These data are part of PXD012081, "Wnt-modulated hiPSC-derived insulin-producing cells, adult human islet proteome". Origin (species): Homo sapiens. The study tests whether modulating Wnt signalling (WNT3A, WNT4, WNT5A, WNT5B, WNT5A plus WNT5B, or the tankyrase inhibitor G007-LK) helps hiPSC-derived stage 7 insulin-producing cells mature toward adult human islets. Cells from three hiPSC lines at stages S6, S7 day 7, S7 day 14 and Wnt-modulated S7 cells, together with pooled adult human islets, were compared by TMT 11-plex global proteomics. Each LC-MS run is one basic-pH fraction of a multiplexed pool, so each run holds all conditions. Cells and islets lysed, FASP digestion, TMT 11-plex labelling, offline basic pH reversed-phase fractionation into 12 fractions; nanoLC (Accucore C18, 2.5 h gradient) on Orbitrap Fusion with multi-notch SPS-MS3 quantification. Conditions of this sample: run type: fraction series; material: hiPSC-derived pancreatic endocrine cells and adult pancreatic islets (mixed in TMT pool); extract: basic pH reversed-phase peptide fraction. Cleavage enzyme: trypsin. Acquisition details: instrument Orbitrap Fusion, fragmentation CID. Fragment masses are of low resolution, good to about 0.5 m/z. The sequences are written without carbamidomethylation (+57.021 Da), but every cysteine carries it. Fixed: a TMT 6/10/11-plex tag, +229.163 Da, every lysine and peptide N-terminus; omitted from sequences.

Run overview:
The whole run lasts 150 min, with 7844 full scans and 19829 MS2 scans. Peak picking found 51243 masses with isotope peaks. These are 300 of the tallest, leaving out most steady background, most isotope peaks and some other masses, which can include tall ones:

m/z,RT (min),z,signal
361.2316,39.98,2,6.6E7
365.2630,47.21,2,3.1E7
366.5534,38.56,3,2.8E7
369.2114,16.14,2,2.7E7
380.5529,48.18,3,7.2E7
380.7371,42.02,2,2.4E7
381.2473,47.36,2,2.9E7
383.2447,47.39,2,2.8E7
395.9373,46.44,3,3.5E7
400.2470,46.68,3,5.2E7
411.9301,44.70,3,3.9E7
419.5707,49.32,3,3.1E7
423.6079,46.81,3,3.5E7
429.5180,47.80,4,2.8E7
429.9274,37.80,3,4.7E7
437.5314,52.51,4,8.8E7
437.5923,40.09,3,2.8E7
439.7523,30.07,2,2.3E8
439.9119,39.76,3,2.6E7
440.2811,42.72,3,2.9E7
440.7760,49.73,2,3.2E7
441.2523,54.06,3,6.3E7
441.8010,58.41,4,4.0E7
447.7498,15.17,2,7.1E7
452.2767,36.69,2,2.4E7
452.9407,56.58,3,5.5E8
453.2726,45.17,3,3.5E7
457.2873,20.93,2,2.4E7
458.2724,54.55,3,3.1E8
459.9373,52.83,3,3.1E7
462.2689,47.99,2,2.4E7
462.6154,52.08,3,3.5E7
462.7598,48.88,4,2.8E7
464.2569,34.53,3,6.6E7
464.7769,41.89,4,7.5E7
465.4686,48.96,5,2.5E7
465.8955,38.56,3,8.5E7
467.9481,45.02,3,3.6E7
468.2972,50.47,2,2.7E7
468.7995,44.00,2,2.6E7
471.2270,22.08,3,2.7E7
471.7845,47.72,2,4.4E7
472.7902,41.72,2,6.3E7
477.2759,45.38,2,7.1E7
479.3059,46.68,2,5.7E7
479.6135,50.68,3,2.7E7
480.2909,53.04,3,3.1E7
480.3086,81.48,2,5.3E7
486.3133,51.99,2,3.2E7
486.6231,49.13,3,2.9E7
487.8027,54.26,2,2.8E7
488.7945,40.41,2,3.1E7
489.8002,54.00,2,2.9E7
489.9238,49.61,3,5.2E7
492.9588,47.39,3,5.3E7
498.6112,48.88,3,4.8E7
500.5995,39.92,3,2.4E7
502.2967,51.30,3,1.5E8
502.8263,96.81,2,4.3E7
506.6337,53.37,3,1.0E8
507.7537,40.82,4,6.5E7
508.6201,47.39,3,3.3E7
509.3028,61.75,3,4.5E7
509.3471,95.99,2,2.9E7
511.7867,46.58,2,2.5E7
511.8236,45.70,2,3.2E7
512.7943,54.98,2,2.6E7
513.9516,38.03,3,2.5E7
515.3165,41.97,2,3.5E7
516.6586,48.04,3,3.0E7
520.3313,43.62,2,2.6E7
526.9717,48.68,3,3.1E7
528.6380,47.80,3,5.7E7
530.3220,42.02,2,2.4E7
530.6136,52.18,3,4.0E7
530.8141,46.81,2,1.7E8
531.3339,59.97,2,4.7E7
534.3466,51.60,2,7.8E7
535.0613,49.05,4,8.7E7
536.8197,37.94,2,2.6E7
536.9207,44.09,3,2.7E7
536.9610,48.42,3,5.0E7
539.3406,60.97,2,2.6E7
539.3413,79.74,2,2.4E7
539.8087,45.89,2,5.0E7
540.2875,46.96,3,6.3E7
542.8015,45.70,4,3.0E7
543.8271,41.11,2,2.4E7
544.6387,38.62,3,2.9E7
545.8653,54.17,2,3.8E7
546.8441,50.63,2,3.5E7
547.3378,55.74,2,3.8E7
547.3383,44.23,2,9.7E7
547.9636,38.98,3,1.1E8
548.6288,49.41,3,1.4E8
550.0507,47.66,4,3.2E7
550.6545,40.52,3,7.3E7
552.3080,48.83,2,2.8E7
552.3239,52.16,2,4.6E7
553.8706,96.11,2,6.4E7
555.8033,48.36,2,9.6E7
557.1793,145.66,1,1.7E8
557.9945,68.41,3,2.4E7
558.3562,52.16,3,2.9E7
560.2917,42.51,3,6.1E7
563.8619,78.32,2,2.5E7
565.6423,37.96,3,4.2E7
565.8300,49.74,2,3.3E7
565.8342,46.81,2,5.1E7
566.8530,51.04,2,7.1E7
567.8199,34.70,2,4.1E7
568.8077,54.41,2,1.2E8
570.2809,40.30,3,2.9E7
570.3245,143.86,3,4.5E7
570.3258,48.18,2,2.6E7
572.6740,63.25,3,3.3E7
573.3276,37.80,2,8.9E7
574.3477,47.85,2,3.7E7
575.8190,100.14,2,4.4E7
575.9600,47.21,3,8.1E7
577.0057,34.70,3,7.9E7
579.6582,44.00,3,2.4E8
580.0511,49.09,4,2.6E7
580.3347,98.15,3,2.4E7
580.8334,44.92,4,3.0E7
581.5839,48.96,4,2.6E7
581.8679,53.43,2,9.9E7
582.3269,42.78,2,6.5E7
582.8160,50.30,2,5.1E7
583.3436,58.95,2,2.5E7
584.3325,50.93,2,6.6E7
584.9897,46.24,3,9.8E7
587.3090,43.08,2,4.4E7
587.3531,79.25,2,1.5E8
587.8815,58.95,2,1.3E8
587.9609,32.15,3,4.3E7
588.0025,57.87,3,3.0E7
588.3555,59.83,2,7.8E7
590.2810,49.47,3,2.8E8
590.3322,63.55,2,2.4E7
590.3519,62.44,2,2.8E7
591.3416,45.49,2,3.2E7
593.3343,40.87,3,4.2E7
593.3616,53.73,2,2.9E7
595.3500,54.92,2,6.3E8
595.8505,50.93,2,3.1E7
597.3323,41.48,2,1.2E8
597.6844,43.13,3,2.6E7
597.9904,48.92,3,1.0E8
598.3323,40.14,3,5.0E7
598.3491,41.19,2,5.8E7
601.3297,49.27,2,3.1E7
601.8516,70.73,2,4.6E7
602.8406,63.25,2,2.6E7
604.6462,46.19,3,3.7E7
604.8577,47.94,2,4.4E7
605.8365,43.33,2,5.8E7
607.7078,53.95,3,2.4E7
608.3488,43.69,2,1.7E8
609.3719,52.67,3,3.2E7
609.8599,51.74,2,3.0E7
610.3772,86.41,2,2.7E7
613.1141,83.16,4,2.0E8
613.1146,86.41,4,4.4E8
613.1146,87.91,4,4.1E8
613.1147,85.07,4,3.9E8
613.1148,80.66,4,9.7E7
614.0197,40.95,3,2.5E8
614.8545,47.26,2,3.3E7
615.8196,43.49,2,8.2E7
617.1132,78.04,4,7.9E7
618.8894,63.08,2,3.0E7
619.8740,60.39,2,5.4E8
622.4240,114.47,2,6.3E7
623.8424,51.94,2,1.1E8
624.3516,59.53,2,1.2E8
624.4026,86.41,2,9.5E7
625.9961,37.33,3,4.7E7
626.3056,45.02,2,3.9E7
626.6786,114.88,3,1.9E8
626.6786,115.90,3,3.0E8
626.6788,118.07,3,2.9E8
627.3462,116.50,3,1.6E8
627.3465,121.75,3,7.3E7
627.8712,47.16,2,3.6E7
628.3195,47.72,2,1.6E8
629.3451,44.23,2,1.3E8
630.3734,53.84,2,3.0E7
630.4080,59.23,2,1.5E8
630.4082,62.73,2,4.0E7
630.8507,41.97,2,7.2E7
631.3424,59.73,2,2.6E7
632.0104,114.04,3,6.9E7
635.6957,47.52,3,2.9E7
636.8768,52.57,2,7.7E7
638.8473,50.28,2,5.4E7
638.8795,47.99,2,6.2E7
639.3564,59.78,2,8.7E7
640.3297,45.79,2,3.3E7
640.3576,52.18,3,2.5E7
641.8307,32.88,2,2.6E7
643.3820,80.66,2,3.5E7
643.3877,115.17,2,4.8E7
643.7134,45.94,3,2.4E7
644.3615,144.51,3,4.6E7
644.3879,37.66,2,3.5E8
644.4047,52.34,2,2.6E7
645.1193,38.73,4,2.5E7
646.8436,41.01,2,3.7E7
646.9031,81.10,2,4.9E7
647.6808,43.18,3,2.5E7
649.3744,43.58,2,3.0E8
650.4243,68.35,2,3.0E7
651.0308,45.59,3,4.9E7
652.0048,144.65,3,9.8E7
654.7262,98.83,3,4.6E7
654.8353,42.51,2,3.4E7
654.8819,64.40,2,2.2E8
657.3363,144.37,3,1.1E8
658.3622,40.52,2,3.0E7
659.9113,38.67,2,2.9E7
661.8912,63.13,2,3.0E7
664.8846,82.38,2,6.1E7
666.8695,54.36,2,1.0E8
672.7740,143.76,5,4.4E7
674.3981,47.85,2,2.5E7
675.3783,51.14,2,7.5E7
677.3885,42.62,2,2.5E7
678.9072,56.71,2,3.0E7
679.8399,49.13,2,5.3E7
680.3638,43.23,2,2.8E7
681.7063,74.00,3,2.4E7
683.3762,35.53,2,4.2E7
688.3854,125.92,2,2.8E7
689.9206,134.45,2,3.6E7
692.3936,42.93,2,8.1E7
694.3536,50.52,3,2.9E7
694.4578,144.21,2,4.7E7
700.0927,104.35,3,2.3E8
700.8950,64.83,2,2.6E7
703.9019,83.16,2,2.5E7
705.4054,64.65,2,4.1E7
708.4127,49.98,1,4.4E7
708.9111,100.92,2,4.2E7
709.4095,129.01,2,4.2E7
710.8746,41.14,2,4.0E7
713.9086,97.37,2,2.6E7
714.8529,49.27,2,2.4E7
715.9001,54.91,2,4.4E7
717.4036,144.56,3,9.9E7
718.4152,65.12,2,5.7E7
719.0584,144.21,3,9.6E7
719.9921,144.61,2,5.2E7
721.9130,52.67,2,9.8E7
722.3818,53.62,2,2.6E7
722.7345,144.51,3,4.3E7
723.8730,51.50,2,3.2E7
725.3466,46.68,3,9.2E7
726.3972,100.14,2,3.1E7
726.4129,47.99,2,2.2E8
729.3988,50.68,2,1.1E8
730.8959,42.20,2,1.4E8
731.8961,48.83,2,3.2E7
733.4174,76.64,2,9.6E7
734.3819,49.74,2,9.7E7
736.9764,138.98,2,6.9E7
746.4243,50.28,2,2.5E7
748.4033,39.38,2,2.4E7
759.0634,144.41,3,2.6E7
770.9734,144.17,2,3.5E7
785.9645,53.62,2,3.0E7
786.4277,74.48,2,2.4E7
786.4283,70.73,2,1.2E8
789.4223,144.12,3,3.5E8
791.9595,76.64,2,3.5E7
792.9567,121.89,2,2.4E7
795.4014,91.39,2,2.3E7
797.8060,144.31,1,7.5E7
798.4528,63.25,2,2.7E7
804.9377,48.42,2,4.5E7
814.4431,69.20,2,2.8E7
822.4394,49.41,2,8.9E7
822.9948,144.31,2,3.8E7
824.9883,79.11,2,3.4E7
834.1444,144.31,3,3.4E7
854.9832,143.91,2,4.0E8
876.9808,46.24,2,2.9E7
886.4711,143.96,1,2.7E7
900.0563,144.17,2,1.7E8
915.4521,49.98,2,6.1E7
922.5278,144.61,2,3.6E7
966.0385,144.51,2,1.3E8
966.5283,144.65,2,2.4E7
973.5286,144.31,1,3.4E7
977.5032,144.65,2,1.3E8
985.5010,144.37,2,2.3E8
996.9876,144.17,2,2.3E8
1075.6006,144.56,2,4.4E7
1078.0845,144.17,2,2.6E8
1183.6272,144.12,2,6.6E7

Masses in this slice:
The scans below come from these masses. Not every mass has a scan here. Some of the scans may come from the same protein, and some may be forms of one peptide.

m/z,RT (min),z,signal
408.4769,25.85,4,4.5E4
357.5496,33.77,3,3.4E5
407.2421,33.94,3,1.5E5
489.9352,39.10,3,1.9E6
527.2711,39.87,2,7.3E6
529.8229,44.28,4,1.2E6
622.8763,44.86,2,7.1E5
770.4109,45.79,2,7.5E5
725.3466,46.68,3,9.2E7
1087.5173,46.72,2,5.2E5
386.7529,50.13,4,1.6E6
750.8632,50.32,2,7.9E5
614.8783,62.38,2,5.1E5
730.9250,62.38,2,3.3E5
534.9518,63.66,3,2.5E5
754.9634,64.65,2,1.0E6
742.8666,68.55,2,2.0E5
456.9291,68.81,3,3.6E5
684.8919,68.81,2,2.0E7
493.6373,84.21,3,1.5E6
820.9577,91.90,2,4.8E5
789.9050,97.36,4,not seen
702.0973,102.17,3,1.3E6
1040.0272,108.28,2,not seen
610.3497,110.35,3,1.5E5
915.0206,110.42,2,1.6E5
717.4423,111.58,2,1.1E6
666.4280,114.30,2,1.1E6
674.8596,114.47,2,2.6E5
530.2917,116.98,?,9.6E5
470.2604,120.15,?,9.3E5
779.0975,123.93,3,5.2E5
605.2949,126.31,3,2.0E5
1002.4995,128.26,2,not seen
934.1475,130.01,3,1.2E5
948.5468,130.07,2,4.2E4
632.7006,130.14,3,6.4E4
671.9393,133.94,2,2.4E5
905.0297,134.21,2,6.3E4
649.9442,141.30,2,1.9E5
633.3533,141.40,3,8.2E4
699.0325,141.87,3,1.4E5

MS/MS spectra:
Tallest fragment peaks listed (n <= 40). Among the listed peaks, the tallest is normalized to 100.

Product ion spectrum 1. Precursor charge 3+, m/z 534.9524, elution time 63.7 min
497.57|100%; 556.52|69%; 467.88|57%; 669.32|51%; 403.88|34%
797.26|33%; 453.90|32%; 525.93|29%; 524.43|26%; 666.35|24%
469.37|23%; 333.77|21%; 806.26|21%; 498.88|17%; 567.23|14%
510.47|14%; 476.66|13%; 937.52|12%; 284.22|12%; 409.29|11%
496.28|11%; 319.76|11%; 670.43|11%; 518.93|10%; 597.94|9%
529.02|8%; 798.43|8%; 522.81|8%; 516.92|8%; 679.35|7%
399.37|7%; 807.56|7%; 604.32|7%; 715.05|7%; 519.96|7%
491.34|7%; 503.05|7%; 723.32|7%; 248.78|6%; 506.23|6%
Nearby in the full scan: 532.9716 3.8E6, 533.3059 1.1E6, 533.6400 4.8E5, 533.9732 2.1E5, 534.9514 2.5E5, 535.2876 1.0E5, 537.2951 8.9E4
Candidate sequences: {"EHAVMHLFYAR": "confident"}
Source protein: Leucine--tRNA ligase, mitochondrial (LARS2, Q15031)
Labelled peaks: 556.52 is y(4), 467.88 is b(6)²⁺, 669.32 is y(5), 403.88 is y(6)²⁺, 797.26 is b(5), 524.43 is b(7)²⁺, 666.35 is b(4), 469.37 is y(7)²⁺, 333.77 is b(4)²⁺, 806.26 is y(6), 567.23 is b(3), 937.52 is y(7), 284.22 is b(3)²⁺, 409.29 is y(3), 496.28 is b(2), 670.43 is y(5)+i, 518.93 is y(8)²⁺, 597.94 is b(8)²⁺, 529.02 is precursor-H2O³⁺, 798.43 is b(5)+i, 679.35 is b(9)²⁺, 399.37 is b(5)²⁺, 715.05 is b(10)²⁺, 248.78 is b(2)²⁺

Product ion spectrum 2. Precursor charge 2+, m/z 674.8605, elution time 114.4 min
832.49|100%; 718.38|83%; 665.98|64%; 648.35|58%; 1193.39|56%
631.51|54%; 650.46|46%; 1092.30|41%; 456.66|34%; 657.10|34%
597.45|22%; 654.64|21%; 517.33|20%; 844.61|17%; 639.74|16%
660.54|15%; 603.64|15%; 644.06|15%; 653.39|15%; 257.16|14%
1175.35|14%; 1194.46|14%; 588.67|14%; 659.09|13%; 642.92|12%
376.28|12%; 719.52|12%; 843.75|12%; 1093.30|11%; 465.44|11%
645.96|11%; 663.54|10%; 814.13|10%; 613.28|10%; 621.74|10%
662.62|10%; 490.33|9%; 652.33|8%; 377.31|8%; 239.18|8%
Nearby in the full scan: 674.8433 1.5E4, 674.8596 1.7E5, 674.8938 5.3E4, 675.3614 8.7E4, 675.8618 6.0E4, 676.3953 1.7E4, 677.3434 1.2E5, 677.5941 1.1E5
Candidate sequences: {"FLLDNPYTH": "confident"}
Source protein: Phospholipase A2 (PLA2G1B, P04054)
Labelled peaks: 832.49 is b(5), 718.38 is b(4), 665.98 is precursor-H2O²⁺, 631.51 is y(5), 517.33 is y(4), 603.64 is b(3), 257.16 is y(2), 719.52 is b(4)+i, 613.28 is y(5)-H2O, 490.33 is b(2), 239.18 is y(2)-H2O

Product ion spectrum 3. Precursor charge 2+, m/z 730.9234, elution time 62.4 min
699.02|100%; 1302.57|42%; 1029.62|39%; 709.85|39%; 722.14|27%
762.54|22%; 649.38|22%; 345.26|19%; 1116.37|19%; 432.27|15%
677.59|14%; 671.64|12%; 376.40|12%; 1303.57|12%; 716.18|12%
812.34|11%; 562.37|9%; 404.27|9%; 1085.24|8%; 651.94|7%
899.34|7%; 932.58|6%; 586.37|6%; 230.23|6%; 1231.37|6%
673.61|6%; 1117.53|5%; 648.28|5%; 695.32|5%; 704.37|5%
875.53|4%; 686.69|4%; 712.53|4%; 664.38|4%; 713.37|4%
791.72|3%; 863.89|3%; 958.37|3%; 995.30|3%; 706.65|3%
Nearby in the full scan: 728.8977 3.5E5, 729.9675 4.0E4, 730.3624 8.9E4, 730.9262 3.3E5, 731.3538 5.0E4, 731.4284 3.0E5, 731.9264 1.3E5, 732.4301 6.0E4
Candidate sequences: {"DSPGILSGEK": "confident"}
Source protein: EH domain-containing protein 4 (EHD4, Q9H223)
Labelled peaks: 1029.62 is y(8), 722.14 is precursor-H2O²⁺, 762.54 is y(5), 649.38 is y(4), 345.26 is b(1), 1116.37 is y(9), 432.27 is b(2), 376.40 is y(1), 812.34 is b(6), 562.37 is y(3), 404.27 is a(2), 899.34 is b(7), 932.58 is y(7), 586.37 is b(4), 1117.53 is y(9)+i, 875.53 is y(6)

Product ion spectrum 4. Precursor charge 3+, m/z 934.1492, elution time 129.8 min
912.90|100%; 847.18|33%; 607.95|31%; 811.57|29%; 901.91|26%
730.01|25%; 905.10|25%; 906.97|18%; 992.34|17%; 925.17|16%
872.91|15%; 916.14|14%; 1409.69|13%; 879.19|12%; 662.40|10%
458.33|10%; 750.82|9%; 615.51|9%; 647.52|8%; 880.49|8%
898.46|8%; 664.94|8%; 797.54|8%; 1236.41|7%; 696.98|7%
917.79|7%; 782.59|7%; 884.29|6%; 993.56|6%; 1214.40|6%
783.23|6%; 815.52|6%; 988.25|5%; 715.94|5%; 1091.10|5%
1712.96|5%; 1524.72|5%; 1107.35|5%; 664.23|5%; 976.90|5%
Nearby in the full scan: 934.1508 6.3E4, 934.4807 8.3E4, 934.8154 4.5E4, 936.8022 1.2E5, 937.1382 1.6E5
Candidate sequences: {"M(+15.99)KPWFEVGDEN(+0.98)SGWSAQK": "possible", "M(+15.99)KPWFEVGDENSGWSAQK isolated at M+1": "unlikely", "MKP(+15.99)WFEVGDEN(+0.98)SGWSAQK": "unlikely"}
Source protein: General vesicular transport factor p115 (USO1, O60763), if the peptide is right
Labelled peaks, taking the likeliest candidate: 847.18 is b(10)²⁺, 905.10 is b(11)²⁺ or y(6), 992.34 is y(7), 662.40 is y(4), 647.52 is b(6)²⁺, 1236.41 is y(9), 696.98 is b(7)²⁺, 782.59 is b(9)²⁺, 1107.35 is y(8)

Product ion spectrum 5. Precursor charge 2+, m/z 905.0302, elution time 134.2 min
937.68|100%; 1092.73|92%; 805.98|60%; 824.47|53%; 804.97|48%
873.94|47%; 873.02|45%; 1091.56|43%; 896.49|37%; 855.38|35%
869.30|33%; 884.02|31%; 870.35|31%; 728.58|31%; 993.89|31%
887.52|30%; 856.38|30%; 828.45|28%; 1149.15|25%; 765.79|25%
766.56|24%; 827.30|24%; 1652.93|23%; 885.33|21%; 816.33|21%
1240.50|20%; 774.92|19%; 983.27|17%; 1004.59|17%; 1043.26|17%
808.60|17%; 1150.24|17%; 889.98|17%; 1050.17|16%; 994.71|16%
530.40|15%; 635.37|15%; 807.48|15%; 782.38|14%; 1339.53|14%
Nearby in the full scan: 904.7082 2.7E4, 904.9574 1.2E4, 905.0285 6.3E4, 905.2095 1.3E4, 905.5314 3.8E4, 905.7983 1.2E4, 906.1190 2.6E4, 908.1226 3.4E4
Candidate sequences: {"AGLVQEISFGTTK": "likely"}
Source protein: T-complex protein 1 subunit epsilon (CCT5, P48643), if the peptide is right
Labelled peaks: 896.49 is precursor-H2O²⁺, 869.30 is y(6), 827.30 is b(6), 635.37 is y(4), 782.38 is y(5)

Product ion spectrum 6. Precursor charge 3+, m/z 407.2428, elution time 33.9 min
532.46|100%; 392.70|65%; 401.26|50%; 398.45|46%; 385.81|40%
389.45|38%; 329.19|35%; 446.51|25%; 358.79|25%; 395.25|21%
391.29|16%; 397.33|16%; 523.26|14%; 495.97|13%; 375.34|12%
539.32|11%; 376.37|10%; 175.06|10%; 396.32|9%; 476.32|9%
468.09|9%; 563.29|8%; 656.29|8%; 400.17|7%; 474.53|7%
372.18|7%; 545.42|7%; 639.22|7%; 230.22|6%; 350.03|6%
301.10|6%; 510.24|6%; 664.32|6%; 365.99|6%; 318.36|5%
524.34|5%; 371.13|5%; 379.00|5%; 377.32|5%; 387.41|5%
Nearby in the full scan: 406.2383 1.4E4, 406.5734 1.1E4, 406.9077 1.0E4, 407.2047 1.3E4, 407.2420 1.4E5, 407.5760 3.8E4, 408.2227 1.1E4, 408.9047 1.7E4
Candidate sequences: {"VFSTARPGR": "confident"}
Source protein: Telomerase Cajal body protein 1 (WRAP53, Q9BUR4)
Labelled peaks: 401.26 is precursor-H2O³⁺, 329.19 is y(3) or b(1), 446.51 is b(6)²⁺ or y(8)²⁺, 523.26 is b(8)²⁺, 539.32 is y(5)-NH3, 175.06 is y(1), 476.32 is b(2), 563.29 is b(3), 664.32 is b(4)

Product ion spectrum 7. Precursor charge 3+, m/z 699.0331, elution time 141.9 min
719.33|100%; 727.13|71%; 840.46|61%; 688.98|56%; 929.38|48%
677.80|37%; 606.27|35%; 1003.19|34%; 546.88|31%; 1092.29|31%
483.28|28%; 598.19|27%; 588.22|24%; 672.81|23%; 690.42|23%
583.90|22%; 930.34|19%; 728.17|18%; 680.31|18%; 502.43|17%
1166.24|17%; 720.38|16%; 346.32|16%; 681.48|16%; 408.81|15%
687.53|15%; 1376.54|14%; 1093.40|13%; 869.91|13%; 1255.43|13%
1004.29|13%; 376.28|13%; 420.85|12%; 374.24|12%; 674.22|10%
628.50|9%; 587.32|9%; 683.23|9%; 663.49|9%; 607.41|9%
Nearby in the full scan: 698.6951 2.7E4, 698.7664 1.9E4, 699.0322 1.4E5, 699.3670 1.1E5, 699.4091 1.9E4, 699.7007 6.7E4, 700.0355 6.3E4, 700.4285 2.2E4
Candidate sequences: {"FQTIPLYYIEDHNGR": "confident"}
Source protein: Ribosome biogenesis protein BMS1 homolog (BMS1, Q14692)
Labelled peaks: 719.33 is b(4), 727.13 is y(6), 840.46 is y(7), 688.98 is y(11)²⁺, 929.38 is b(6), 606.27 is b(3), 1003.19 is y(8), 546.88 is b(7)²⁺, 1092.29 is b(7), 483.28 is y(4), 598.19 is y(5), 588.22 is b(3)-H2O, 583.90 is y(9)²⁺, 930.34 is b(6)+i, 728.17 is y(6)+i, 502.43 is y(8)²⁺, 1166.24 is y(9), 720.38 is b(4)+i, 346.32 is y(3), 408.81 is b(5)²⁺, 1376.54 is y(11), 1093.40 is b(7)+i, 1255.43 is b(8), 1004.29 is y(8)+i, 420.85 is y(7)²⁺, 628.50 is b(8)²⁺, 607.41 is b(3)+i

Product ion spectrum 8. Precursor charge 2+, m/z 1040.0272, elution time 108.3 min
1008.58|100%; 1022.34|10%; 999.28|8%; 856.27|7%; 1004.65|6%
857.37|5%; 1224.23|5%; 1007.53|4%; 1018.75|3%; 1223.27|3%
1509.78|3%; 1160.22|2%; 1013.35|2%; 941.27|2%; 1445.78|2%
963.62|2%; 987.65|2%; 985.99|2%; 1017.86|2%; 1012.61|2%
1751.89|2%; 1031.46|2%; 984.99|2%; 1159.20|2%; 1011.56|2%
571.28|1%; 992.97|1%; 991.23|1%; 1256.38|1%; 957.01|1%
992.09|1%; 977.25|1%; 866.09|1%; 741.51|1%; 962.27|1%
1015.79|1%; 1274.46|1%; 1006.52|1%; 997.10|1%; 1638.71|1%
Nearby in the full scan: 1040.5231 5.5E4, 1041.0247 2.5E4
Candidate sequences: {"VIEGLDTGLQGM(+15.99)CVGER": "possible"}
Source protein: Peptidyl-prolyl cis-trans isomerase FKBP10 (FKBP10, Q96AY3), if the peptide is right
Labelled peaks: 856.27 is b(6)

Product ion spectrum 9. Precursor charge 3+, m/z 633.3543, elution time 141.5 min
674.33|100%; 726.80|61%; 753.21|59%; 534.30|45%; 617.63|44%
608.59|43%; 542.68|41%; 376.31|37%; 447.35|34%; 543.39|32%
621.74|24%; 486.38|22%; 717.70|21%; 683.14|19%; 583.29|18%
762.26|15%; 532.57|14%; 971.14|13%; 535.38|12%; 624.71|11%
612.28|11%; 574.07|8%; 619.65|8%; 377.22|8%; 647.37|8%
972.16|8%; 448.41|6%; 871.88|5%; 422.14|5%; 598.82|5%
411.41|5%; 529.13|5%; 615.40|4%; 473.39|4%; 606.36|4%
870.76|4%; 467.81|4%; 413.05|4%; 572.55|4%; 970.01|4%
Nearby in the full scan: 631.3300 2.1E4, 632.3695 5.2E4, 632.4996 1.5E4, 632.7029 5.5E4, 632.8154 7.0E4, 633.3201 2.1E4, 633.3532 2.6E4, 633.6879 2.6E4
Candidate sequences: {"ACVNFLETSLSAK": "probable"}
Source protein: BTB/POZ domain-containing protein 3 (BTBD3, Q9Y2F9)
Labelled peaks: 674.33 is b(4), 726.80 is b(11)²⁺, 534.30 is y(3), 376.31 is y(1), 447.35 is y(2), 683.14 is b(10)²⁺, 583.29 is b(8)²⁺, 762.26 is b(12)²⁺, 532.57 is b(7)²⁺, 535.38 is y(3)+i, 574.07 is b(8)-H2O²⁺, 377.22 is y(1)+i, 647.37 is y(4), 448.41 is y(2)+i, 467.81 is b(6)²⁺

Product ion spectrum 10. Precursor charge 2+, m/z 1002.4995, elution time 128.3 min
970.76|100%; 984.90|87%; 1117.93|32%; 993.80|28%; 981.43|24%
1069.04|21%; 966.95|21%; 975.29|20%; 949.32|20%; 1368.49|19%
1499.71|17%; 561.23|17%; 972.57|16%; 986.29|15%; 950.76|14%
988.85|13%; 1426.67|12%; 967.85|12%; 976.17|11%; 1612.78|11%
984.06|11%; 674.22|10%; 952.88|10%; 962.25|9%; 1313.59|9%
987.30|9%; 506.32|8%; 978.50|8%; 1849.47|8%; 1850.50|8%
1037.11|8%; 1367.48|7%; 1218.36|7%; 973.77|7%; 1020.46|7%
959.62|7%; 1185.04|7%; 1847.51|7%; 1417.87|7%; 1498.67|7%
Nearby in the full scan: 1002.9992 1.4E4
Candidate sequences: {"YIMGSGESFMQLQQR": "probable"}
Source protein: Putative GTP-binding protein 6 (GTPBP6, O43824)
Labelled peaks: 993.80 is precursor-H2O²⁺, 949.32 is b(7)-H2O, 950.76 is y(7), 506.32 is b(2), 1367.48 is y(12), 1020.46 is y(8)-NH3, 1498.67 is y(13)

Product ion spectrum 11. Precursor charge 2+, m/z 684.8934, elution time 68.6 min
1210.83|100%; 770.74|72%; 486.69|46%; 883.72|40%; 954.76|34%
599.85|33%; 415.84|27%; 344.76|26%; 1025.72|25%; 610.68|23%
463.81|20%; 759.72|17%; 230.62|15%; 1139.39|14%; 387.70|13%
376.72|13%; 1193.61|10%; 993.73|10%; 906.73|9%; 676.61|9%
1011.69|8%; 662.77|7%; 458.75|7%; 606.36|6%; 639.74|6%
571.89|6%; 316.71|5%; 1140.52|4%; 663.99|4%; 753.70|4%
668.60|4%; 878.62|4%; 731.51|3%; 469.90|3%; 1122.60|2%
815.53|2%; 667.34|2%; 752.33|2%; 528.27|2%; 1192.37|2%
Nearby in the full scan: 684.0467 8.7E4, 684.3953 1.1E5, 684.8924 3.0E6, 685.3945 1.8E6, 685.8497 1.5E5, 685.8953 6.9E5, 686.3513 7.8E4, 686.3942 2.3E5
Candidate sequences: {"NAAICFSK": "probable"}
Source protein: Phospholipase A2 (PLA2G1B, P04054)
Labelled peaks: 770.74 is y(4), 486.69 is b(3), 883.72 is y(5), 954.76 is y(6), 599.85 is b(4), 1025.72 is y(7), 610.68 is y(3), 759.72 is b(5), 387.70 is a(2), 376.72 is y(1), 993.73 is b(7), 906.73 is b(6), 458.75 is a(3), 316.71 is a(1), 753.70 is y(4)-NH3, 878.62 is a(6)

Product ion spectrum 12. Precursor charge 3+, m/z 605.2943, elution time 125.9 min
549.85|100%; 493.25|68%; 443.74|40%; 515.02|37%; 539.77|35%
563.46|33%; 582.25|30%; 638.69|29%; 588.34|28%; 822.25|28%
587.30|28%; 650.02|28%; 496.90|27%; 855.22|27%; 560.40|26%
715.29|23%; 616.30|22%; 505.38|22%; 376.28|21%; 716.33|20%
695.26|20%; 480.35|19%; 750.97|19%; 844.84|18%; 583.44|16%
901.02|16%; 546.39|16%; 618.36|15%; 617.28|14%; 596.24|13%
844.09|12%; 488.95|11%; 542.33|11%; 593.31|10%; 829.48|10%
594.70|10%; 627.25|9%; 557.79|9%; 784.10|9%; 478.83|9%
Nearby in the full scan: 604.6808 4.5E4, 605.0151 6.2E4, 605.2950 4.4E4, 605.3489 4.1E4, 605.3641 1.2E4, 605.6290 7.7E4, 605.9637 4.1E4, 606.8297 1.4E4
Candidate sequences: {"GWDYAHCLPYFR": "confident"}
Source protein: Choline dehydrogenase, mitochondrial (CHDH, Q8NE62)
Labelled peaks: 582.25 is y(4), 588.34 is b(3), 822.25 is b(5), 496.90 is y(7)²⁺, 855.22 is y(6), 560.40 is b(7)²⁺, 695.26 is y(5), 480.35 is b(6)²⁺

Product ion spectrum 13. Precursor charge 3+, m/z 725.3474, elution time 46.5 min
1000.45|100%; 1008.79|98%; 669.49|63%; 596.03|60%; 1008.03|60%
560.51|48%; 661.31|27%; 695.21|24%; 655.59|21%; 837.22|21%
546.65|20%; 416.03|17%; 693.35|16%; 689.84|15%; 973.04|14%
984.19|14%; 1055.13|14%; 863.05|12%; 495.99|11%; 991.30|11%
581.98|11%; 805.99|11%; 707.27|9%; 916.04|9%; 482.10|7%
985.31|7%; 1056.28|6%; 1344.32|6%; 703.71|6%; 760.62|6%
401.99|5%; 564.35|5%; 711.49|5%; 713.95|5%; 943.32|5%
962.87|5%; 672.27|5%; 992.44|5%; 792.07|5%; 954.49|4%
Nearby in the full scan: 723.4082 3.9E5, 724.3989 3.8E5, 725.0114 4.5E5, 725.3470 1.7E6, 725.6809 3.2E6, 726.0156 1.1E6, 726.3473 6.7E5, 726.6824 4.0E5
Candidate sequences: {"NKECEAFICNCDR": "confident"}
Source protein: Phospholipase A2 (PLA2G1B, P04054)
Labelled peaks: 1000.45 is b(12)²⁺, 669.49 is b(7)²⁺, 596.03 is b(6)²⁺, 560.51 is b(5)²⁺, 837.22 is y(6), 416.03 is b(3)²⁺, 984.19 is y(7), 1055.13 is y(8), 863.05 is b(10)²⁺, 495.99 is b(4)²⁺, 991.30 is b(12)-H2O²⁺, 805.99 is b(9)²⁺, 916.04 is y(12)²⁺, 985.31 is y(7)+i, 1056.28 is y(8)+i, 1344.32 is y(10), 943.32 is b(11)²⁺

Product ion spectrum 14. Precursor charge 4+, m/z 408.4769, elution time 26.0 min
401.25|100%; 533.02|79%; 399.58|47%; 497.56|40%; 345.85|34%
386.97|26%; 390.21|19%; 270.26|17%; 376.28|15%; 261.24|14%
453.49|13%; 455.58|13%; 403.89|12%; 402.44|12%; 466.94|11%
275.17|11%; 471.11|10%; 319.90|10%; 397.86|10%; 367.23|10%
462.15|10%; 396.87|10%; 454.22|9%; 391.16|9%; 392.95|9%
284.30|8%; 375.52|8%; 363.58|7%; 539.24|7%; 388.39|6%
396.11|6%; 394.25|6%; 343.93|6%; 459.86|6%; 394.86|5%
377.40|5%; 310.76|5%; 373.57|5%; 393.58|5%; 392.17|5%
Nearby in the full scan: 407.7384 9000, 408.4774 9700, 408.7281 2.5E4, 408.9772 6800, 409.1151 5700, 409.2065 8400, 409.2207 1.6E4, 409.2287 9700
Candidate sequences: {"HSLASSEYPVRR": "probable"}
Source protein: Galactokinase (GALK1, P51570)
Labelled peaks: 533.02 is y(9)²⁺, 497.56 is y(8)²⁺, 345.85 is y(5)²⁺, 319.90 is b(4)²⁺, 367.23 is b(1), 454.22 is b(2), 284.30 is b(3)²⁺

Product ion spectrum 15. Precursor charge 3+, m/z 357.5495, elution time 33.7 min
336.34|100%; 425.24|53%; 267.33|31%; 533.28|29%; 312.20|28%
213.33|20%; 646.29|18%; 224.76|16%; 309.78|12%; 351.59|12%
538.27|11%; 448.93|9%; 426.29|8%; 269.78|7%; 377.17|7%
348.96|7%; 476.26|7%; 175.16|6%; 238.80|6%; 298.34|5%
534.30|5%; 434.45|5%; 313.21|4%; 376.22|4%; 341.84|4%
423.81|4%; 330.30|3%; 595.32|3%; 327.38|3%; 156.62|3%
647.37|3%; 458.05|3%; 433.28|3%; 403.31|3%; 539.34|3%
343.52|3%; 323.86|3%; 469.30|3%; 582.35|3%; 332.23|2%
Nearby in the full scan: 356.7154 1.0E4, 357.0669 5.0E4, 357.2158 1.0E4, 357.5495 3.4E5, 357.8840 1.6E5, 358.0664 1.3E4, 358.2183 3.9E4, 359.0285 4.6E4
Candidate sequences: {"M(+15.99)VGIIHR": "confident"}
Source protein: Pre-B-cell leukemia transcription factor 3 (PBX3, P40426)
Labelled peaks: 425.24 is y(3), 267.33 is b(3)²⁺, 533.28 is b(3), 312.20 is y(2), 213.33 is y(3)²⁺, 646.29 is b(4), 351.59 is precursor-H2O³⁺, 538.27 is y(4), 448.93 is b(6)²⁺, 426.29 is y(3)+i, 269.78 is y(4)²⁺, 377.17 is b(1), 476.26 is b(2), 175.16 is y(1), 298.34 is y(5)²⁺, 534.30 is b(3)+i, 595.32 is y(5), 156.62 is y(2)²⁺, 647.37 is b(4)+i, 539.34 is y(4)+i

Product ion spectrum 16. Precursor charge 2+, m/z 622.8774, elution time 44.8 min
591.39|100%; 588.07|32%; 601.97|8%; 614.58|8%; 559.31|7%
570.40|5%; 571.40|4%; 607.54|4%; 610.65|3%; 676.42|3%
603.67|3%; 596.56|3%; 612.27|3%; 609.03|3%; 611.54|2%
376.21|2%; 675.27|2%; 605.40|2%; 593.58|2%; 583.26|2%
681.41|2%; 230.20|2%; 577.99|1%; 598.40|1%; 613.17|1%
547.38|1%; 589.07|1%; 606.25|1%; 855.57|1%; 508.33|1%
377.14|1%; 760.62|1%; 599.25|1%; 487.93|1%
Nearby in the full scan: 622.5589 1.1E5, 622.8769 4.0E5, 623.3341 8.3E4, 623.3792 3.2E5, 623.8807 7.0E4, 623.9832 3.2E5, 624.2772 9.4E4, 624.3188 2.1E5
Candidate sequences: {"M(+15.99)GIQPPK": "possible", "M(+15.99)GLQPPK": "possible"}
The sequence fits with Ile and with Leu.
Source protein: ATPase family gene 2 protein homolog A (AFG2A, Q8NB90) (or a close relative)
Labelled peaks, taking the likeliest candidate: 570.40 is y(3), 376.21 is y(1)

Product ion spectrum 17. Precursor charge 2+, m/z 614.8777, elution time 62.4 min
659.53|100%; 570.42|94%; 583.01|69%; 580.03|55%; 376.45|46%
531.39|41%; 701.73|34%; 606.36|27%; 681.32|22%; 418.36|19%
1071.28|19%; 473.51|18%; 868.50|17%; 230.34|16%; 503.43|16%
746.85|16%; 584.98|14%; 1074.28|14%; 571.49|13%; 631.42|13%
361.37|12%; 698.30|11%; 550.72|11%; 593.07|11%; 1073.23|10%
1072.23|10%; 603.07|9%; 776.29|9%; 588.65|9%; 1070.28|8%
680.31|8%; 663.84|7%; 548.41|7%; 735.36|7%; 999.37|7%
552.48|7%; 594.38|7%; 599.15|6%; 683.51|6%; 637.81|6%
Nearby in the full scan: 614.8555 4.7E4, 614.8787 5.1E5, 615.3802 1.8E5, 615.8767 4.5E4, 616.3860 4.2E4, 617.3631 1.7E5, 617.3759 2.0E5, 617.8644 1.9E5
Candidate sequences: {"MGIQPPK": "possible", "MGLQPPK": "possible"}
The sequence fits with Ile and with Leu.
Source protein: ATPase family gene 2 protein homolog A (AFG2A, Q8NB90) (or a close relative)
Labelled peaks, taking the likeliest candidate: 659.53 is b(4), 570.42 is y(3), 376.45 is y(1), 531.39 is b(3), 418.36 is b(2), 473.51 is y(2), 868.50 is y(6), 503.43 is a(3), 571.49 is y(3)+i, 361.37 is b(1), 552.48 is y(3)-H2O

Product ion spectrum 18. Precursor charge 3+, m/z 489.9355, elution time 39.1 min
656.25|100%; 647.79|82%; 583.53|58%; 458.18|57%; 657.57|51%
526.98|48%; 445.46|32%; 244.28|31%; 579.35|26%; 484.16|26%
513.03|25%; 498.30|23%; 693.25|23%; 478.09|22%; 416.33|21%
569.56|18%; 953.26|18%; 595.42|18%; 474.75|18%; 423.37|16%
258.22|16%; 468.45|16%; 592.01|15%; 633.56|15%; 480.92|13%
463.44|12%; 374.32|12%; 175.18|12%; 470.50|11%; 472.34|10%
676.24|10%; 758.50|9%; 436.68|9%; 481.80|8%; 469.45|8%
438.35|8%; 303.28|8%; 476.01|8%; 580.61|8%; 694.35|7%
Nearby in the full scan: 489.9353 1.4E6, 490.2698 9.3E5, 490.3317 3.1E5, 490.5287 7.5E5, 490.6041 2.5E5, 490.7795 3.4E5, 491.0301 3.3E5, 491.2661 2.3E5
Candidate sequences: {"REPYNYLQR": "confident"}
Source protein: Prolyl 3-hydroxylase 3 (P3H3, Q8IVL6)
Labelled peaks: 647.79 is b(8)²⁺, 583.53 is b(7)²⁺, 526.98 is b(6)²⁺, 445.46 is b(5)²⁺, 579.35 is y(4), 484.16 is precursor-H2O³⁺, 498.30 is b(2)-NH3, 693.25 is y(5), 416.33 is y(3), 953.26 is y(7), 258.22 is b(2)²⁺, 175.18 is y(1), 303.28 is y(2), 694.35 is y(5)+i

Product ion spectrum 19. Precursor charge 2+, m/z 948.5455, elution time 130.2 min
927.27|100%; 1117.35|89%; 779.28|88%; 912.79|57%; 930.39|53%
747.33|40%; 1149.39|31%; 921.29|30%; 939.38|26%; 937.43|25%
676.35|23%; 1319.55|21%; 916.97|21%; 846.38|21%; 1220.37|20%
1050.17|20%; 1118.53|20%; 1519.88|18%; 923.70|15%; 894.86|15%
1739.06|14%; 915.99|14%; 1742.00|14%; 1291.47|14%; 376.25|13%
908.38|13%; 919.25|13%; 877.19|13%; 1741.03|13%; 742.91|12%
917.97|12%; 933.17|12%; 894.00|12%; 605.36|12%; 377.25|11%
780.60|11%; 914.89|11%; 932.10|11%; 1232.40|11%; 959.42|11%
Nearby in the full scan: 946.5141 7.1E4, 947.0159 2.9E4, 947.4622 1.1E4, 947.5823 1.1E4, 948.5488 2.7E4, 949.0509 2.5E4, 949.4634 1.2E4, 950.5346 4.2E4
Candidate sequences: {"FSLSDGTLVAAQTK": "confident"}
Source protein: Nuclear receptor coactivator 2 (NCOA2, Q15596)
Labelled peaks: 1117.35 is y(9), 779.28 is b(5), 747.33 is y(5), 1149.39 is b(9), 939.38 is precursor-H2O²⁺, 937.43 is b(7), 676.35 is y(4), 1319.55 is y(11), 846.38 is y(6), 1220.37 is b(10), 1118.53 is y(9)+i, 1519.88 is y(13), 1291.47 is b(11), 376.25 is y(1), 919.25 is b(7)-H2O, 605.36 is y(3), 1232.40 is y(10), 959.42 is y(7)

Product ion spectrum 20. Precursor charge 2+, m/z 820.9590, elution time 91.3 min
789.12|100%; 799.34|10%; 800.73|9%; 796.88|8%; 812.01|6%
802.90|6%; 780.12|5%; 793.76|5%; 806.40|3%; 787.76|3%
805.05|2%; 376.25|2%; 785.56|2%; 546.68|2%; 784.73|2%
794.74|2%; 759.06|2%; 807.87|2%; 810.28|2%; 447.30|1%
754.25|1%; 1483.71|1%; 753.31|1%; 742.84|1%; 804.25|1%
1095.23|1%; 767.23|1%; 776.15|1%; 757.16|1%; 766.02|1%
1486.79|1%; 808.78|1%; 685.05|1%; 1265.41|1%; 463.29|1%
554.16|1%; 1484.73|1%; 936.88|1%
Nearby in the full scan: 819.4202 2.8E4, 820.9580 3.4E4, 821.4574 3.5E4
Candidate sequences: {"GM(+15.99)FNSALEVAK": "possible"}
Source protein: Ribosome biogenesis protein BMS1 homolog (BMS1, Q14692), if the peptide is right
Labelled peaks: 812.01 is precursor-H2O²⁺, 376.25 is y(1)

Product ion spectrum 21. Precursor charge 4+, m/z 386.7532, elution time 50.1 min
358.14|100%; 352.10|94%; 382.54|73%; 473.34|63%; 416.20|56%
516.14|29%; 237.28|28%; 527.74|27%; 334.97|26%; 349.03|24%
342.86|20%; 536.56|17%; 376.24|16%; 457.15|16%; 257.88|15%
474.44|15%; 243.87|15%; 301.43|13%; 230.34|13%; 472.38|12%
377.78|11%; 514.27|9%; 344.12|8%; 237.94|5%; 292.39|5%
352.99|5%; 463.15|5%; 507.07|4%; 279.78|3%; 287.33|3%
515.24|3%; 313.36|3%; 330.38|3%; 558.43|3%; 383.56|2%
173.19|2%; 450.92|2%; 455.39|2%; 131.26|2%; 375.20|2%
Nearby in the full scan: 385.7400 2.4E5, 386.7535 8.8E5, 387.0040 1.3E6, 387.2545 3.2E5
Candidate sequences: {"FHSLKPK": "confident"}
Source protein: EH domain-containing protein 4 (EHD4, Q9H223) (or a close relative)
Labelled peaks: 382.54 is precursor-H2O⁴⁺, 473.34 is y(2), 416.20 is y(3)²⁺, 516.14 is y(5)²⁺, 237.28 is y(2)²⁺, 536.56 is b(5)²⁺, 376.24 is y(1), 257.88 is b(2)²⁺, 474.44 is y(2)+i, 301.43 is b(3)²⁺, 472.38 is y(4)²⁺, 514.27 is b(2), 515.24 is b(2)+i, 455.39 is y(2)-H2O

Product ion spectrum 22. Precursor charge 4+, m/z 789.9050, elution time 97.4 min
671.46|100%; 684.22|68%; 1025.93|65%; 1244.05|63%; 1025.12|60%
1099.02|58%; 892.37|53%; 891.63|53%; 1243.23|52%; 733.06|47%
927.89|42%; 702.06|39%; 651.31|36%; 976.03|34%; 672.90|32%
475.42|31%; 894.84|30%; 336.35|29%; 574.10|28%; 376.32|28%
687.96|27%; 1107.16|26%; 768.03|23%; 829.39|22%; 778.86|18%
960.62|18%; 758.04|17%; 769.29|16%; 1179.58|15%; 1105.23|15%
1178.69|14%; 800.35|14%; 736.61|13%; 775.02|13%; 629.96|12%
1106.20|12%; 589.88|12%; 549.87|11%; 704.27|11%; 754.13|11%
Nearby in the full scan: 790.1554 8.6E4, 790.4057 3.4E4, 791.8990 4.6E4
Candidate sequences: {"SRPNASGGAACSGPGPEPAVFCEPVVK": "confident"}
Source protein: 2',5'-phosphodiesterase 12 (PDE12, Q6L8Q7)
Labelled peaks: 671.46 is y(4), 684.22 is b(4), 1025.93 is b(20)²⁺, 1244.05 is b(23)²⁺, 1099.02 is b(21)²⁺, 892.37 is b(17)²⁺, 702.06 is b(13)²⁺, 976.03 is b(19)²⁺, 475.42 is y(2), 336.35 is y(4)²⁺, 376.32 is y(1), 687.96 is y(10)²⁺, 829.39 is y(13)²⁺, 778.86 is b(15)²⁺, 960.62 is y(6), 800.35 is y(5), 629.96 is b(11)²⁺, 549.87 is b(10)²⁺

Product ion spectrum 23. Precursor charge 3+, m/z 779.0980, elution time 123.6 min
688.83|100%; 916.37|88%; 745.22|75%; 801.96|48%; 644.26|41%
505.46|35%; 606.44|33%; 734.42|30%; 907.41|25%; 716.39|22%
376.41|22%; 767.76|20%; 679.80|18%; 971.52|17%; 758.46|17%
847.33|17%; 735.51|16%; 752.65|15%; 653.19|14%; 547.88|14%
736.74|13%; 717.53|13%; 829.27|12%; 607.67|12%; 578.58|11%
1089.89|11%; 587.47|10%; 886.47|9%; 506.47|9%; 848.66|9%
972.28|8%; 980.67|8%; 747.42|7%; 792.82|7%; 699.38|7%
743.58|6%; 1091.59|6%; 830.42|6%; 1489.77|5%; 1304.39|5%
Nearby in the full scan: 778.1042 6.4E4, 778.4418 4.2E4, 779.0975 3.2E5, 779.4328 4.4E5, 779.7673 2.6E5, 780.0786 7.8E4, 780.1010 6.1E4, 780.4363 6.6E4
Candidate sequences: {"EQLDSSNSTIAILQTEK": "probable"}
Source protein: General vesicular transport factor p115 (USO1, O60763)
Labelled peaks: 688.83 is b(11)²⁺, 916.37 is b(15)²⁺, 745.22 is b(12)²⁺, 644.26 is b(10)-H2O²⁺, 505.46 is y(2), 606.44 is y(3), 734.42 is y(4), 716.39 is y(4)-H2O, 376.41 is y(1), 767.76 is y(12)²⁺, 971.52 is b(16)-H2O²⁺, 758.46 is y(12)-H2O²⁺, 847.33 is y(5), 735.51 is y(4)+i, 653.19 is b(10)²⁺, 717.53 is y(4)-H2O+i, 587.47 is b(9)-H2O²⁺, 506.47 is y(2)+i

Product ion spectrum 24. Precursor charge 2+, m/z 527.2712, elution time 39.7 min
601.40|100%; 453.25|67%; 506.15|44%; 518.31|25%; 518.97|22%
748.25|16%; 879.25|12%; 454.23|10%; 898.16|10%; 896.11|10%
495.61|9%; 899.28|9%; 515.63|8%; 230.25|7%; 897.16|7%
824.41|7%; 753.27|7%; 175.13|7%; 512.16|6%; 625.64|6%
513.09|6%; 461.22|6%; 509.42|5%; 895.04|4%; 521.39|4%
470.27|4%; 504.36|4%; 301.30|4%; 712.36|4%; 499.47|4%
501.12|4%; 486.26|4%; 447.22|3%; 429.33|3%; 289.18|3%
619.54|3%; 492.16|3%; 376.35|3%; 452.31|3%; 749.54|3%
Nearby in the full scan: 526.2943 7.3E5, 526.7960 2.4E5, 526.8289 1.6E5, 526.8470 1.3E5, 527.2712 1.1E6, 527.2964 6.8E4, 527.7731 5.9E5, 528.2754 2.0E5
Candidate sequences: {"AGAGDFMR": "confident"}
Source protein: Peptidyl-prolyl cis-trans isomerase FKBP10 (FKBP10, Q96AY3)
Labelled peaks: 601.40 is b(5), 453.25 is y(3), 518.31 is precursor-H2O²⁺, 748.25 is b(6), 879.25 is b(7), 454.23 is y(3)+i, 753.27 is y(7), 175.13 is y(1), 301.30 is b(1), 486.26 is b(4), 429.33 is b(3), 289.18 is y(2)-NH3

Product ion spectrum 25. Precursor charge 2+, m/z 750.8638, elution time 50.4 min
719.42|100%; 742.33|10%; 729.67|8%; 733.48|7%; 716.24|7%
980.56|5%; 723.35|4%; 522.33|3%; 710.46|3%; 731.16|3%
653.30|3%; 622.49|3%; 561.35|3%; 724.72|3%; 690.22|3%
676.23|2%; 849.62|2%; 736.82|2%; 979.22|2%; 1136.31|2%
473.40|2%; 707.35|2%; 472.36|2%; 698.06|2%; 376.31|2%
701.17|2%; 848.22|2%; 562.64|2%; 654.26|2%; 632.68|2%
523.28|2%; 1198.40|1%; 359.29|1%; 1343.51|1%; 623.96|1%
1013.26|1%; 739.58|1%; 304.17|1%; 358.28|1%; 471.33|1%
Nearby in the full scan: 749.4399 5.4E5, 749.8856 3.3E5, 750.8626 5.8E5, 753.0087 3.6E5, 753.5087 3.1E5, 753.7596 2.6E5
Candidate sequences: {"GFTSLGM(+15.99)EEER": "likely", "CCPDSEFK": "unlikely"}
More than one peptide fits the precursor and some of the fragments.
Source protein: Conserved oligomeric Golgi complex subunit 3 (COG3, Q96JB2), if the peptide is right
Labelled peaks, taking the likeliest candidate: 622.49 is b(4), 707.35 is a(5), 304.17 is y(2)

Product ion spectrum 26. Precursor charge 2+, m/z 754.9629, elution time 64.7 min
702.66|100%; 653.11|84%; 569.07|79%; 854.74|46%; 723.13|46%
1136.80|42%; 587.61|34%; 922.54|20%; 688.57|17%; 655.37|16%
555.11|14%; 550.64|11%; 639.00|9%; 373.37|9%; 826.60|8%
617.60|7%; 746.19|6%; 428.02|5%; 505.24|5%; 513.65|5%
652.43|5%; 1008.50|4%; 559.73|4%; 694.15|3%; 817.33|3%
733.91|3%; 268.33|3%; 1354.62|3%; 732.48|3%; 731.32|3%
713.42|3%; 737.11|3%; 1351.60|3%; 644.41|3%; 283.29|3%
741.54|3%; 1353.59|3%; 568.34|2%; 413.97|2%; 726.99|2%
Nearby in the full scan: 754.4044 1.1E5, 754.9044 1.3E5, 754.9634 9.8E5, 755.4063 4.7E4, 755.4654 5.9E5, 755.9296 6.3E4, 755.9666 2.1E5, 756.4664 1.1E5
Candidate sequences: {"KPGLPGQPAVS": "probable"}
Source protein: Serine--tRNA ligase, mitochondrial (SARS2, Q9NP81)
Labelled peaks: 702.66 is b(10)²⁺, 653.11 is b(9)²⁺, 569.07 is b(7)²⁺, 854.74 is b(4), 1136.80 is b(7), 587.61 is b(1), 922.54 is y(10), 655.37 is y(7), 373.37 is y(4), 826.60 is a(4), 617.60 is b(8)²⁺, 746.19 is precursor-H2O²⁺, 713.42 is a(3), 741.54 is b(3)

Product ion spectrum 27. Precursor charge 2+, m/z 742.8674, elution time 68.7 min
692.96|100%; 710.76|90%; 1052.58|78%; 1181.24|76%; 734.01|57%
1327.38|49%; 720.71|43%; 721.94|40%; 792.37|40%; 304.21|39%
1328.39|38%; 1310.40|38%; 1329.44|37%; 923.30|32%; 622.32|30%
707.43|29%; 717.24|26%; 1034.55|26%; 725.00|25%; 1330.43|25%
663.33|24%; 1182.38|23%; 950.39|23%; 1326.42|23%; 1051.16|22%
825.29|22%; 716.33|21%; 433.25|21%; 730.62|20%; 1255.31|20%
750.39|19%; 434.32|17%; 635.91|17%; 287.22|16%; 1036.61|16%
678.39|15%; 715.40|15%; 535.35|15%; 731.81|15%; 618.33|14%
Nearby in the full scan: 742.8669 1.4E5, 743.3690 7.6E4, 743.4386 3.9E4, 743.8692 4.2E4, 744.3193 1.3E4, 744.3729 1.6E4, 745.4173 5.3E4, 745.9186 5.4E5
Candidate sequences: {"GFTSLGMEEER": "confident"}
Source protein: Conserved oligomeric Golgi complex subunit 3 (COG3, Q96JB2)
Labelled peaks: 692.96 is y(5), 1052.58 is b(8), 1181.24 is b(9), 734.01 is precursor-H2O²⁺, 792.37 is b(6), 304.21 is y(2), 1310.40 is b(10), 923.30 is b(7), 622.32 is b(4), 717.24 is b(5)-H2O, 1182.38 is b(9)+i, 950.39 is y(8), 1051.16 is y(9), 433.25 is y(3), 750.39 is y(6), 287.22 is b(1), 535.35 is b(3)

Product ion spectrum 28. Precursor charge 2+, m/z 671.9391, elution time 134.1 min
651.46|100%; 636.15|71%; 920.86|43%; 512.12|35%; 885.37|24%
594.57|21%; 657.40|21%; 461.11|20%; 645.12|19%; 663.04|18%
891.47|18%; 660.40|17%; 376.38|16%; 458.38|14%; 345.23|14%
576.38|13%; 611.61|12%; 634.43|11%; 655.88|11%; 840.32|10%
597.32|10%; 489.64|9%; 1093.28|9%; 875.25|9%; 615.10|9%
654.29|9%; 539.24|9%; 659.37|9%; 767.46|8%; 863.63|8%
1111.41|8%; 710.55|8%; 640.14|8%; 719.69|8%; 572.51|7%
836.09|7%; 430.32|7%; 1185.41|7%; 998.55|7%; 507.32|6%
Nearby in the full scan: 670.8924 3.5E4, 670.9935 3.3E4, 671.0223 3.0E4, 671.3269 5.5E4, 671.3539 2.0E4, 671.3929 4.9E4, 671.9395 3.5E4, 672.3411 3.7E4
Candidate sequences: {"DLPLVSIK": "confident"}
Source protein: Centrosomal protein of 78 kDa (CEP78, Q5JTW2)
Labelled peaks: 663.04 is precursor-H2O²⁺, 376.38 is y(1), 458.38 is b(2), 345.23 is b(1), 576.38 is y(3), 489.64 is y(2), 767.46 is b(5), 430.32 is a(2), 998.55 is y(7)

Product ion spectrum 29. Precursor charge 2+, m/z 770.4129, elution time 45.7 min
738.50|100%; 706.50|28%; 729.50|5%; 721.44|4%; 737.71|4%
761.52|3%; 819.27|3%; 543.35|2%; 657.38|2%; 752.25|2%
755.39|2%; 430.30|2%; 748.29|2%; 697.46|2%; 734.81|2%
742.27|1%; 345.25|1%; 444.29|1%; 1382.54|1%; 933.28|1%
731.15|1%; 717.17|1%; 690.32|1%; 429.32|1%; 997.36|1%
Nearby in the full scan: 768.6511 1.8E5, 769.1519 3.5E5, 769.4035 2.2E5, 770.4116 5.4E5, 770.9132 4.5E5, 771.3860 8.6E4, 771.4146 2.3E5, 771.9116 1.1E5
Candidate sequences: {"DVVM(+15.99)EPTM(+15.99)K": "probable"}
Source protein: RNA cytidine acetyltransferase (NAT10, Q9H0A0)
Labelled peaks: 721.44 is y(4), 761.52 is precursor-H2O²⁺, 819.27 is b(5), 543.35 is b(3), 345.25 is b(1), 444.29 is b(2)

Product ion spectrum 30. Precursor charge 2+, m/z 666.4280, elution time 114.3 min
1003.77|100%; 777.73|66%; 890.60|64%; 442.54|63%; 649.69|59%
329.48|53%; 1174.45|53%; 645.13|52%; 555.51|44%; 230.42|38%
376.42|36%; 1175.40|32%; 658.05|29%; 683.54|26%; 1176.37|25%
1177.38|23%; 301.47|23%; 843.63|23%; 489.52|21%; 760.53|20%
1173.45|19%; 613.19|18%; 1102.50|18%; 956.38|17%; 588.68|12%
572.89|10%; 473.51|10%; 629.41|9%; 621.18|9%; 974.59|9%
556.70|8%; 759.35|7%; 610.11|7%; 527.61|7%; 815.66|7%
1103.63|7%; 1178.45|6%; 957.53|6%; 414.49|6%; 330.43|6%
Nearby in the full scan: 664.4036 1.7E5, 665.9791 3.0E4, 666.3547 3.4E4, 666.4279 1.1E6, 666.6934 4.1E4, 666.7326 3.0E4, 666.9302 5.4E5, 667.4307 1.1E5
Candidate sequences: {"VLLQCLK": "probable", "VLIQCLK": "unlikely"}
The sequence fits with Ile and with Leu.
Source protein: Tuberin (TSC2, P49815) (or a close relative)
Labelled peaks, taking the likeliest candidate: 1003.77 is y(6), 777.73 is y(4), 890.60 is y(5), 442.54 is b(2), 649.69 is y(3), 329.48 is b(1), 555.51 is b(3), 376.42 is y(1), 683.54 is b(4), 301.47 is a(1), 843.63 is b(5), 489.52 is y(2), 760.53 is y(4)-NH3, 556.70 is b(3)+i, 527.61 is a(3), 815.66 is a(5), 414.49 is a(2)

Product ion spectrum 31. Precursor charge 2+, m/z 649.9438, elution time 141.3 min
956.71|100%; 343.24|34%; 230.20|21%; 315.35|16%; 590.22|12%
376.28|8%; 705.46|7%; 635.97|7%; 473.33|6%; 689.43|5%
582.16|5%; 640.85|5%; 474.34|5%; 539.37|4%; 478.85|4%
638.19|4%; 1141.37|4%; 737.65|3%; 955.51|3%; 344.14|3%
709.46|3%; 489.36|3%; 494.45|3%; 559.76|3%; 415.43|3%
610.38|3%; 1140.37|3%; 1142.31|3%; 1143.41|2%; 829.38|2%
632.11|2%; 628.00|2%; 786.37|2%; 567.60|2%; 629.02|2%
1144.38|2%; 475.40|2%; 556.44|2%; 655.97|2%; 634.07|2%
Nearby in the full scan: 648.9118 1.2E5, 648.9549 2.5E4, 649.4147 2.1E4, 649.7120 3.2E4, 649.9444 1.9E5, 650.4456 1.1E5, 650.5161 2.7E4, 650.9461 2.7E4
Candidate sequences: {"IPGLVTLK": "confident"}
Source protein: Protein TASOR (TASOR, Q9UK61)
Labelled peaks: 956.71 is y(7), 343.24 is b(1), 315.35 is a(1), 590.22 is y(3), 376.28 is y(1), 689.43 is y(4), 478.85 is y(7)²⁺, 709.46 is b(5), 489.36 is y(2), 610.38 is b(4)

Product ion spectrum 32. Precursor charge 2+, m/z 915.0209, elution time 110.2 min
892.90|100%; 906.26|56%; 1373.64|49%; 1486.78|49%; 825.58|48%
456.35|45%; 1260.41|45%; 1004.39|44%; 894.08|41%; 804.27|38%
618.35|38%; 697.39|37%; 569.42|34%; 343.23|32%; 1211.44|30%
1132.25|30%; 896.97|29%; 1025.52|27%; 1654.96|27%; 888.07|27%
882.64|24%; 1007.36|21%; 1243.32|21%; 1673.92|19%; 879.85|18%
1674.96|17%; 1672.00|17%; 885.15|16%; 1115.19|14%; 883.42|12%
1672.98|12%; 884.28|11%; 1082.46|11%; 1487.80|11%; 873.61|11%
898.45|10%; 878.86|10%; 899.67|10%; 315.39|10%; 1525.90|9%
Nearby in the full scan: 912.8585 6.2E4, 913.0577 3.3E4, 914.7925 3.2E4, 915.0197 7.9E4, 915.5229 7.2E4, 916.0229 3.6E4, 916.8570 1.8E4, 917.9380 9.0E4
Candidate sequences: {"LLLQQSIGETNVER": "confident"}
Source protein: Zinc finger CCHC domain-containing protein 10 (ZCCHC10, Q8TBK6)
Labelled peaks: 906.26 is precursor-H2O²⁺, 1373.64 is y(12), 1486.78 is y(13), 825.58 is b(5), 456.35 is b(2), 1260.41 is y(11), 1004.39 is y(9), 804.27 is y(7), 618.35 is y(5), 697.39 is b(4), 569.42 is b(3), 343.23 is b(1), 1211.44 is b(9), 1132.25 is y(10), 1025.52 is b(7), 1654.96 is b(13), 1082.46 is b(8), 1487.80 is y(13)+i, 315.39 is a(1), 1525.90 is b(12)

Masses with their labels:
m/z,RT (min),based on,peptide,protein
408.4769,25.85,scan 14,HSLASSEYPVRR,GALK1
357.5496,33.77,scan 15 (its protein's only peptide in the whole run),M(+15.99)VGIIHR,PBX3 (rests on one peptide)
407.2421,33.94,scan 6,VFSTARPGR,WRAP53
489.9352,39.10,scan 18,REPYNYLQR,P3H3
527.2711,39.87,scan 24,AGAGDFMR,FKBP10
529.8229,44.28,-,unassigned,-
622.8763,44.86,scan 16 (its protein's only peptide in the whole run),M(+15.99)GIQPPK (I or L uncertain),AFG2A (or a close relative) (rests on one peptide)
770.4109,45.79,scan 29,DVVM(+15.99)EPTM(+15.99)K,NAT10
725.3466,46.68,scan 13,NKECEAFICNCDR,PLA2G1B
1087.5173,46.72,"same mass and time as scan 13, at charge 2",NKECEAFICNCDR,PLA2G1B
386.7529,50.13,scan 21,FHSLKPK,EHD4 (or a close relative)
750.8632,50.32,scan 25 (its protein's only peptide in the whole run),GFTSLGM(+15.99)EEER (uncertain),"COG3, if the peptide is right (rests on one peptide)"
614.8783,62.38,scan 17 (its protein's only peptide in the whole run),MGIQPPK (I or L uncertain),AFG2A (or a close relative) (rests on one peptide)
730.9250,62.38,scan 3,DSPGILSGEK,EHD4
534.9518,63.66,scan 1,EHAVMHLFYAR,LARS2
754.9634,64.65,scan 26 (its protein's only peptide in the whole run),KPGLPGQPAVS,SARS2 (rests on one peptide)
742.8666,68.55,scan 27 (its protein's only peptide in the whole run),GFTSLGMEEER,COG3 (rests on one peptide)
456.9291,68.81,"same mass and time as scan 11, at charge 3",NAAICFSK,PLA2G1B
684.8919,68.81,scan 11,NAAICFSK,PLA2G1B
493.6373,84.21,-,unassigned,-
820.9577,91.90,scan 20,GM(+15.99)FNSALEVAK (uncertain),"BMS1, if the peptide is right"
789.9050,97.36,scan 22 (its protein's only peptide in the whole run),SRPNASGGAACSGPGPEPAVFCEPVVK,PDE12 (rests on one peptide)
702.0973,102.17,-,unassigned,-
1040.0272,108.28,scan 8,VIEGLDTGLQGM(+15.99)CVGER (uncertain),"FKBP10, if the peptide is right"
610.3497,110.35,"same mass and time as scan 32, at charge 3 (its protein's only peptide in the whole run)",LLLQQSIGETNVER,ZCCHC10 (rests on one peptide)
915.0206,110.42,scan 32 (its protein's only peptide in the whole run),LLLQQSIGETNVER,ZCCHC10 (rests on one peptide)
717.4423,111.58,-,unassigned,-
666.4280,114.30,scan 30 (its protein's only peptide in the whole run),VLLQCLK,TSC2 (or a close relative) (rests on one peptide)
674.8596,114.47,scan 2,FLLDNPYTH,PLA2G1B
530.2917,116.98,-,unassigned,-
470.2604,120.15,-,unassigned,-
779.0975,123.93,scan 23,EQLDSSNSTIAILQTEK,USO1
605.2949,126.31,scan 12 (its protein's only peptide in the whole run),GWDYAHCLPYFR,CHDH (rests on one peptide)
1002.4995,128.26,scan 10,YIMGSGESFMQLQQR,GTPBP6
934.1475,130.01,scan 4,M(+15.99)KPWFEVGDEN(+0.98)SGWSAQK (uncertain),"USO1, if the peptide is right"
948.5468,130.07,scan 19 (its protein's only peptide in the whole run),FSLSDGTLVAAQTK,NCOA2 (rests on one peptide)
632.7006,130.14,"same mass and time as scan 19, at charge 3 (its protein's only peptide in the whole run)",FSLSDGTLVAAQTK,NCOA2 (rests on one peptide)
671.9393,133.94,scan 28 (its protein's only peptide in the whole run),DLPLVSIK,CEP78 (rests on one peptide)
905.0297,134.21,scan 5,AGLVQEISFGTTK (uncertain),"CCT5, if the peptide is right"
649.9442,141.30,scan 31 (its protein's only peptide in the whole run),IPGLVTLK,TASOR (rests on one peptide)
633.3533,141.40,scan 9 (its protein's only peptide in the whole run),ACVNFLETSLSAK,BTBD3 (rests on one peptide)
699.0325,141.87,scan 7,FQTIPLYYIEDHNGR,BMS1

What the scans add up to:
- Scans 2, 11 and 13: 3 peptides of Phospholipase A2 (PLA2G1B, P04054). These scans cover residues 85-93 and 110-130 of its 148 residues.
- Scans 3 and 21: 2 peptides of EH domain-containing protein 4 (EHD4, Q9H223). These scans cover residues 156-165 and 374-380 of its 541 residues. 1 of the peptides could also come from a close relative.